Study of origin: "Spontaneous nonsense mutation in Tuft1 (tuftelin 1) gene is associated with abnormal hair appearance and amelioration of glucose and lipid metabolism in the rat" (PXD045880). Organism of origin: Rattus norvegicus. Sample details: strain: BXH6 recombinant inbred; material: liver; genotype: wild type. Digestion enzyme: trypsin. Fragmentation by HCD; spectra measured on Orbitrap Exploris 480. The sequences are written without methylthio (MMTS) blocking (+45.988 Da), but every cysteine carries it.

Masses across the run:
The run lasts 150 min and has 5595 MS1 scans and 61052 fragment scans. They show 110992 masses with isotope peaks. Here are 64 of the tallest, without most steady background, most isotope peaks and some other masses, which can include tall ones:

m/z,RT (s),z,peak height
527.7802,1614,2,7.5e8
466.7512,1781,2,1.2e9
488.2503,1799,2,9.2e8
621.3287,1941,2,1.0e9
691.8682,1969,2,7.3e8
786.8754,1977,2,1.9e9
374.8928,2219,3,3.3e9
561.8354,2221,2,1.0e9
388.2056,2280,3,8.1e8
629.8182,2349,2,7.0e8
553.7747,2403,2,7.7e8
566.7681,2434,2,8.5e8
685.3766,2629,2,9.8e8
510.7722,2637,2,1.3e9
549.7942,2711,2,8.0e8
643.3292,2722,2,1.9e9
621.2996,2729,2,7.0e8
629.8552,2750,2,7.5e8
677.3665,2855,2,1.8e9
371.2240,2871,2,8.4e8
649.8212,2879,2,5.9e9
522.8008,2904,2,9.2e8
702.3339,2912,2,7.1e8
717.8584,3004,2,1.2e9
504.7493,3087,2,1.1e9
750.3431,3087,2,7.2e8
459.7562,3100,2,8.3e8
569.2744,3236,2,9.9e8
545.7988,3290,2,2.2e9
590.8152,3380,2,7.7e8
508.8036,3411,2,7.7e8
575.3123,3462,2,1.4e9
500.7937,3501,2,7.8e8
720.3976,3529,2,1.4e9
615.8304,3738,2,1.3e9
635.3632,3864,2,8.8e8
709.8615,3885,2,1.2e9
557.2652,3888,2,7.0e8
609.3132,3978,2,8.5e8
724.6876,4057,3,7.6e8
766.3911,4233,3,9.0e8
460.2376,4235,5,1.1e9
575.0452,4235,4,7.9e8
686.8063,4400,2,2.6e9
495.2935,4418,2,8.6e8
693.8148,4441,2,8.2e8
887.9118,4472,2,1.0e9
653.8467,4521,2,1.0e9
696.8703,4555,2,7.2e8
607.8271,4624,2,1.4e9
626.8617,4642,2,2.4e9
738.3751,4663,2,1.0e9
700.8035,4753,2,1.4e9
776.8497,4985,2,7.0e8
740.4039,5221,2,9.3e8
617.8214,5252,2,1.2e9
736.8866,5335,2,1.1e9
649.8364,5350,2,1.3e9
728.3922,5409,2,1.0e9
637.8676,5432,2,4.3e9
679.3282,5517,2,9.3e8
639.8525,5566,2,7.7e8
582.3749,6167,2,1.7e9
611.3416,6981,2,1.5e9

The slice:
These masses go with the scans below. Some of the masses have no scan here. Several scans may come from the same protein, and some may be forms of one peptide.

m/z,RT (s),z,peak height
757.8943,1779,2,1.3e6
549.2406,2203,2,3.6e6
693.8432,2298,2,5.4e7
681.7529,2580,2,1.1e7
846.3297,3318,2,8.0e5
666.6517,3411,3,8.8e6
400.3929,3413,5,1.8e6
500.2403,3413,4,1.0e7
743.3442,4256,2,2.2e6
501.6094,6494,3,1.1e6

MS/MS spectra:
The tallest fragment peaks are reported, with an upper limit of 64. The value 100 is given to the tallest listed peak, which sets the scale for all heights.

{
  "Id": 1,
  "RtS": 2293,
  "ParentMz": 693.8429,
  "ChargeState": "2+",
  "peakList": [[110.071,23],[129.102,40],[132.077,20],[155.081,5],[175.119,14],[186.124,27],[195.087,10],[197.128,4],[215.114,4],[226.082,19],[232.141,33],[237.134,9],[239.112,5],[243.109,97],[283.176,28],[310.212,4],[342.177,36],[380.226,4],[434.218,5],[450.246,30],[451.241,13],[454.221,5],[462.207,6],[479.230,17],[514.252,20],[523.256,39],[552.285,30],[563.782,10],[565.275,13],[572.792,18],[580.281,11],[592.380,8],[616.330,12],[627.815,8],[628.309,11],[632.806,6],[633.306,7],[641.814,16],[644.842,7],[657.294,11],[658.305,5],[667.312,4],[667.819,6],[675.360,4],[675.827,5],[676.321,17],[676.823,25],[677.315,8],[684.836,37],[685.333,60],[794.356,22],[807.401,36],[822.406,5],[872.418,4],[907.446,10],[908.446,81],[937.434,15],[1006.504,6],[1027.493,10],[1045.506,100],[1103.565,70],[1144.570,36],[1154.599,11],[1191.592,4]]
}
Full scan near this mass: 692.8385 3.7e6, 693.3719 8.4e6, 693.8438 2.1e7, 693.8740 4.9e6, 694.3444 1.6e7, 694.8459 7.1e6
Sequence: NQVHTLEDFQR 0.99
Peaks accounted for:
mz,ion
1045.506,y8+
243.109,b2+
908.446,y7+
685.333,prec-NH3++
523.256,y8++
684.836,prec-H2O++
807.401,y6+
342.177,b3+
1144.570,y9+
552.285,a5+
450.246,y3+
110.071,H immonium
514.252,y8-H2O++
226.082,b2-NH3+
572.792,y9++
479.230,b4+
937.434,b8+
175.119,y1+
565.275,y4+
451.241,a4+
580.281,b5+
628.309,y10-NH3++
1027.493,y8-H2O+
563.782,y9-H2O++
237.134,internal VH
627.815,y10-H2O++
462.207,b4-NH3+
822.406,b7+
239.112,internal HT
215.114,a2+
675.360,b6-H2O+

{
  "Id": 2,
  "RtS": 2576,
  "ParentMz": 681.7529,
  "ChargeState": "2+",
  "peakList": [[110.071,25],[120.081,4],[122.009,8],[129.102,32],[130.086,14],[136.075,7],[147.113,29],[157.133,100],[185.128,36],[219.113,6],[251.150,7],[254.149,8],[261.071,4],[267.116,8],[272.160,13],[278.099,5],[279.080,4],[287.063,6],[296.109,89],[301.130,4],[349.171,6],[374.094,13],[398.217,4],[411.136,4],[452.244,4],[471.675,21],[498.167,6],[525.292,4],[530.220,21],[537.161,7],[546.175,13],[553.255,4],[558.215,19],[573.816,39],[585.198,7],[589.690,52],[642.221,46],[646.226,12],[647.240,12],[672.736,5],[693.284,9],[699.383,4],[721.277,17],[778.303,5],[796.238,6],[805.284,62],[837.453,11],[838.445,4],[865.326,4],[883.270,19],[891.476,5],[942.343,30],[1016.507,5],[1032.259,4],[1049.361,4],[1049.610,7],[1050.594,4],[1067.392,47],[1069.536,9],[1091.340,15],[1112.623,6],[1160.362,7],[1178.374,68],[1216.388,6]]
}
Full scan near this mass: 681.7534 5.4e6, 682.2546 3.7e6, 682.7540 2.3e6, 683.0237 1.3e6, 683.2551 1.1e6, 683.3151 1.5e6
Sequence: AISCHYGSSDCK 0.99
Peaks accounted for:
mz,ion
157.133,a2+
296.109,y2+
1178.374,y10+
805.284,y7+
589.690,y10++
1067.392,b10+
642.221,y6+
185.128,b2+
129.102,y1-H2O+
942.343,y8+
147.113,y1+
110.071,H immonium
530.220,a5+
471.675,y8++
558.215,b5+
721.277,b6+
1091.340,y9+
130.086,y1-NH3+
374.094,internal SCH
546.175,y9++
272.160,b3+
646.226,y11++
693.284,a6+
254.149,b3-H2O+
537.161,internal SCHY
1160.362,y10-H2O+
585.198,y5+
136.075,Y immonium
498.167,y4+
287.063,internal CH
1216.388,b11+
278.099,y2-H2O+
778.303,b7+
411.136,y3+
865.326,b8+
279.080,y2-NH3+
301.130,internal HY

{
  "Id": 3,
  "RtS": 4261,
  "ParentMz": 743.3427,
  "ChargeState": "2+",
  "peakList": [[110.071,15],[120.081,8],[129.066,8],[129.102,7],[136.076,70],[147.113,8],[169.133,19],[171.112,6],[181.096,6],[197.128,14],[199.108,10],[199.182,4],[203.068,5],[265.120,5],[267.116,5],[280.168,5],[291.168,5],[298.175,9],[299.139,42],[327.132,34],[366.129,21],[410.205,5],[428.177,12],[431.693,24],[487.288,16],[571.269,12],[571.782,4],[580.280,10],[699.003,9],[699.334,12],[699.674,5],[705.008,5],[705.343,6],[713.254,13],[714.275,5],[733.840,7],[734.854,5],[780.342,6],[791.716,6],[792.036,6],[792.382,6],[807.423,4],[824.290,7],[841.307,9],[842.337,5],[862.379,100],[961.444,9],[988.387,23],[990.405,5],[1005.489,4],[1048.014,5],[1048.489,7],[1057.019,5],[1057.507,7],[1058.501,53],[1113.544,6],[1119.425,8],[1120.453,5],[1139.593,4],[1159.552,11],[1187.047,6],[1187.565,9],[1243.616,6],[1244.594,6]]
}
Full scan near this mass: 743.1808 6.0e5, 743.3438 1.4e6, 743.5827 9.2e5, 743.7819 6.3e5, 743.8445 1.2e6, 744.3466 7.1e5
Sequence: YYTPVPCEPATAK 0.99
Peaks accounted for:
mz,ion
862.379,y8+
136.076,Y immonium
1058.501,y10+
299.139,a2+
327.132,b2+
431.693,y8++
169.133,internal PV-CO
487.288,y5+
197.128,internal PV
428.177,b3+
571.269,y11-H2O++
1159.552,y11+
580.280,y11++
199.108,internal TP
961.444,y9+
298.175,internal TPV
147.113,y1+
129.102,y1-H2O+
171.112,internal TP-CO
181.096,internal TP-H2O
265.120,internal YT
280.168,internal TPV-H2O
Probably co-isolated: SDYMFQCSADGSK [z=2] - b2+ 203.068, y3+ 291.168, b3+ 366.129, y7+ 713.254, y9+ 988.387, y10+ 1119.425

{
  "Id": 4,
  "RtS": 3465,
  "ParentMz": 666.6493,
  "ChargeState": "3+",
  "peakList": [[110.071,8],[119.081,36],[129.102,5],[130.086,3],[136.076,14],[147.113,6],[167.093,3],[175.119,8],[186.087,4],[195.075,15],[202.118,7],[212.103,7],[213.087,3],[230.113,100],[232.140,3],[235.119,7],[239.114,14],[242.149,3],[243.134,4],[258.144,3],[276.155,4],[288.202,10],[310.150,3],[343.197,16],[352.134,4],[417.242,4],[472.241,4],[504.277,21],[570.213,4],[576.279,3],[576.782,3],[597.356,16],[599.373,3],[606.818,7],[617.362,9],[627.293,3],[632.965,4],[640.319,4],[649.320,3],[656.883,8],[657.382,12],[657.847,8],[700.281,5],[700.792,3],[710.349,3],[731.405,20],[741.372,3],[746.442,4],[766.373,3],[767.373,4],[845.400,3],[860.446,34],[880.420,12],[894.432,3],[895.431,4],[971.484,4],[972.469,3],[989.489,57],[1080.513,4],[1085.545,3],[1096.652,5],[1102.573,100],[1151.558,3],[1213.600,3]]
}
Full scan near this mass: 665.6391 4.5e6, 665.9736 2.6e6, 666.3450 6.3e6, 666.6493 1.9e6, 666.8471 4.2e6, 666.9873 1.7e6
Sequence: THACYEHNHIFPLLEK 0.90
Peaks accounted for:
mz,ion
136.076,Y immonium
239.114,b2+
880.420,y14++
110.071,H immonium
147.113,y1+
700.281,b11++
129.102,y1-H2O+
746.442,y6+
276.155,y2+
632.965,y15+++
570.213,b9++
130.086,y1-NH3+
599.373,y5+
258.144,y2-H2O+
310.150,b3+

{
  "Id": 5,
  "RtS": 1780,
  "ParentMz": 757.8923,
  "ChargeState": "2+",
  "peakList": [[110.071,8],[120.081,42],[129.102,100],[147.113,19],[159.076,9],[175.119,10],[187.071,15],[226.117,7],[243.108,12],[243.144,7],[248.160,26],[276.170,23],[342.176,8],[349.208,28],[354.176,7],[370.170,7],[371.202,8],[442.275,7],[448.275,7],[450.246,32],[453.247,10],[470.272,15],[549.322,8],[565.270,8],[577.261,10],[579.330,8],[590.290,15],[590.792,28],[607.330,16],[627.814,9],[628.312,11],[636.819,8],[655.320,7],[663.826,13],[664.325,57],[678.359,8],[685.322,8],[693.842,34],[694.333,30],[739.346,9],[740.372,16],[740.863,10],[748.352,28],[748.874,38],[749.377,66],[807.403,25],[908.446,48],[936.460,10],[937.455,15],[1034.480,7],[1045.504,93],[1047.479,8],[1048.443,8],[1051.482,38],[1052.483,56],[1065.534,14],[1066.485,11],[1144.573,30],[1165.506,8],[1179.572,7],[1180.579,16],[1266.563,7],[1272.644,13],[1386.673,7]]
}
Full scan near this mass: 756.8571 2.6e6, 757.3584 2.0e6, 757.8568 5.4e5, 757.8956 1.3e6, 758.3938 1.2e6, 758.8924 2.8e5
Compared with scan 1, the neutral mass is about 128.10 Da heavier. Shared peaks include scan 1's y1+, y3+, y4+, y6+, y7+, y8+ and y9+. Moved by the same mass: scan 1's b2+ to 371.202 (b3+ here), b3+ to 470.272 (b4+ here), b4+ to 607.330 (b5+ here), b8+ to 1065.534 (b9+ here).
Sequence: KNQVHTLEDFQR 0.99
Peaks accounted for:
mz,ion
1045.504,y8+
749.377,prec-NH3++
908.446,y7+
120.081,F immonium
693.842,y11++
450.246,y3+
1144.573,y9+
807.403,y6+
607.330,b5+
470.272,b4+
1065.534,b9+
1272.644,y10+
243.108,internal NQ
628.312,y10-NH3++
175.119,y1+
453.247,b4-NH3+
627.814,y10-H2O++
342.176,internal NQV
110.071,H immonium
371.202,b3+
685.322,y11-NH3++
565.270,y4+
636.819,y10++
1386.673,y11+
354.176,b3-NH3+
243.144,b2+
442.275,a4+
226.117,b2-NH3+
Probably co-isolated: GEFKDEEETVTTK [z=2] - y1+ 147.113, b2+ 187.071, y2+ 248.160, y3+ 349.208, y4+ 448.275, y5+ 549.322, b5+ 577.261, y9+ 1051.482, y10+ 1179.572

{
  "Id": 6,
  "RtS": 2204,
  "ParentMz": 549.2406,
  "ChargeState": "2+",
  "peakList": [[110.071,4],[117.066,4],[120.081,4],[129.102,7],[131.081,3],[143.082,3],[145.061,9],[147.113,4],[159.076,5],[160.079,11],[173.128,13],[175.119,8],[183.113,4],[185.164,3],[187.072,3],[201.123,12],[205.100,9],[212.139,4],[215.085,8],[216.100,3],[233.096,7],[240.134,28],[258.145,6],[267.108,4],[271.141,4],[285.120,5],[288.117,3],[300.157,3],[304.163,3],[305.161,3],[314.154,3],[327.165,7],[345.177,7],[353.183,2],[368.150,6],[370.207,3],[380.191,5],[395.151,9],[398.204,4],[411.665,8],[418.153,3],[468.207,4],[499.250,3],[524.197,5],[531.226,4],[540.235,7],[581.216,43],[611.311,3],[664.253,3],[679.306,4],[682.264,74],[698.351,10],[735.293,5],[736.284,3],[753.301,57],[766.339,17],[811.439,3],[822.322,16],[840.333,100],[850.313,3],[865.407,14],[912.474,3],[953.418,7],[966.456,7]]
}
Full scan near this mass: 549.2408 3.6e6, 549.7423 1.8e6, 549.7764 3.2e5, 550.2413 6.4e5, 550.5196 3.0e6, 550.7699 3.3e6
Sequence: GSLSATGEACR 0.99
Peaks accounted for:
mz,ion
840.333,y8+
682.264,y6+
753.301,y7+
581.216,y5+
240.134,b3-H2O+
822.322,y8-H2O+
173.128,internal SL-CO
201.123,internal SL
395.151,y3+
145.061,b2+
175.119,y1+
411.665,y8-H2O++
953.418,y9+
345.177,b4+
327.165,b4-H2O+
540.235,prec-H2O++
258.145,b3+
368.150,y7-H2O++
735.293,y7-H2O+
159.076,internal SA
524.197,y4+
468.207,y9-H2O++
183.113,internal SL-H2O
398.204,b5-H2O+
117.066,a2+
131.081,internal SA-CO
288.117,internal TGE
664.253,y6-H2O+
499.250,b6-H2O+
187.072,internal GE

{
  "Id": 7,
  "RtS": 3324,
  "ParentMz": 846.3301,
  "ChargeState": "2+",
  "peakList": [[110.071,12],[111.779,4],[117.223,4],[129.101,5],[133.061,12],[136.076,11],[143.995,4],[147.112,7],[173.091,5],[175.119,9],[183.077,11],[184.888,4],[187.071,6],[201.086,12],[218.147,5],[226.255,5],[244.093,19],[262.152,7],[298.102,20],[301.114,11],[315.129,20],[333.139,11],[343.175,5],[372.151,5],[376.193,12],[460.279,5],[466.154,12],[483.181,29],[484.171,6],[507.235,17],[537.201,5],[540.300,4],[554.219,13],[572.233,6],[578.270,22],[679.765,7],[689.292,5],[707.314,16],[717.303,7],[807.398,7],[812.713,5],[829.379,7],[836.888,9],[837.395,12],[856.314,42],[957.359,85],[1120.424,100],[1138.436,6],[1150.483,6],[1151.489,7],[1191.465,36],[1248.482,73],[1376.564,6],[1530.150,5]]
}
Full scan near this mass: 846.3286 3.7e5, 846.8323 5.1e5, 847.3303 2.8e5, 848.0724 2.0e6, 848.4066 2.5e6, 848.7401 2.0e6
Sequence: EADQGAYTCEAMNSR 0.99
Peaks accounted for:
mz,ion
1120.424,y9+
957.359,y8+
1248.482,y11+
856.314,y7+
1191.465,y10+
483.181,b5-H2O+
578.270,y5+
315.129,internal ADQ
298.102,b3-H2O+
244.093,internal DQ
507.235,y4+
707.314,y6+
554.219,b6-H2O+
376.193,y3+
201.086,b2+
301.114,internal DQG
136.076,Y immonium
183.077,b2-H2O+
175.119,y1+
679.765,y12-H2O++
262.152,y2+
572.233,b6+
484.171,b5-NH3+
187.071,internal AD
173.091,a2+
372.151,internal ADQG

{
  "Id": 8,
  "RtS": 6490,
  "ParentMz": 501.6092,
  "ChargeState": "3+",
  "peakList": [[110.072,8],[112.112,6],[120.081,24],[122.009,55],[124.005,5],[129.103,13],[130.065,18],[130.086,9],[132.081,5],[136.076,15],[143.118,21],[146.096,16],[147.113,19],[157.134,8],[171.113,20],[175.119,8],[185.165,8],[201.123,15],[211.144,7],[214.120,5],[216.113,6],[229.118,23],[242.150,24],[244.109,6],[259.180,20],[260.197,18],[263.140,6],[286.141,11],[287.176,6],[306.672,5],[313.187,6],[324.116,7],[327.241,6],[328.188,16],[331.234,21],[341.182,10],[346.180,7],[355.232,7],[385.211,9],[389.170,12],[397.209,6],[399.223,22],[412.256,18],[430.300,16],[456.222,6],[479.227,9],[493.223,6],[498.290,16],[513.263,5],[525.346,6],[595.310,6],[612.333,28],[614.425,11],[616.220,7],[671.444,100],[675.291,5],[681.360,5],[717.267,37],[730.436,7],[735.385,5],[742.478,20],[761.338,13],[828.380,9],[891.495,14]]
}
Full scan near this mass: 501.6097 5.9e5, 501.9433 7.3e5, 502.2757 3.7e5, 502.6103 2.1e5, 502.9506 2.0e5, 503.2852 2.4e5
Sequence: IDVAVNCAGIAVAIK 0.99
Peaks accounted for:
mz,ion
671.444,y7+
612.333,b6+
242.150,internal AGI
229.118,b2+
399.223,b4+
331.234,y3+
143.118,internal VA-CO
171.113,internal VA
742.478,y8+
147.113,y1+
260.197,y2+
430.300,y4+
498.290,b5+
328.188,b3+
201.123,a2+
891.495,y9+
129.103,y1-H2O+
761.338,b7+
614.425,y6+
286.141,internal DVA
130.086,y1-NH3+
385.211,internal DVAV
355.232,internal IAVA
595.310,b6-NH3+
313.187,internal AGIA
214.120,internal VN

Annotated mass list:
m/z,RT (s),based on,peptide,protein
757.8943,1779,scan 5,KNQVHTLEDFQR,Hsd17b10
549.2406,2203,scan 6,GSLSATGEACR,Hspg2
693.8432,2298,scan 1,NQVHTLEDFQR,Hsd17b10
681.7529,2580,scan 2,AISCHYGSSDCK,Phyh
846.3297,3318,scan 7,EADQGAYTCEAMNSR,Hspg2
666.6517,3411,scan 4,THACYEHNHIFPLLEK,Pah
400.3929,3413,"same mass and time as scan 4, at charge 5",THACYEHNHIFPLLEK,Pah
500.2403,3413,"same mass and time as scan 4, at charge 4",THACYEHNHIFPLLEK,Pah
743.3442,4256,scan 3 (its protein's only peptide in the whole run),YYTPVPCEPATAK,Stat5b (rests on one peptide)
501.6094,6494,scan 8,IDVAVNCAGIAVAIK,Hsd17b10

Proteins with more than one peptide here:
- Scans 1, 5 and 8: 3 peptides of 3-hydroxyacyl-CoA dehydrogenase type-2 (Hsd17b10, O70351). These scans cover residues 85-99 and 105-116 of its 261 residues.
- Scans 6 and 7: 2 peptides of Heparan sulfate proteoglycan 2 (Hspg2, F1LTJ5). These scans cover residues 487-501 and 899-909 of its 4408 residues.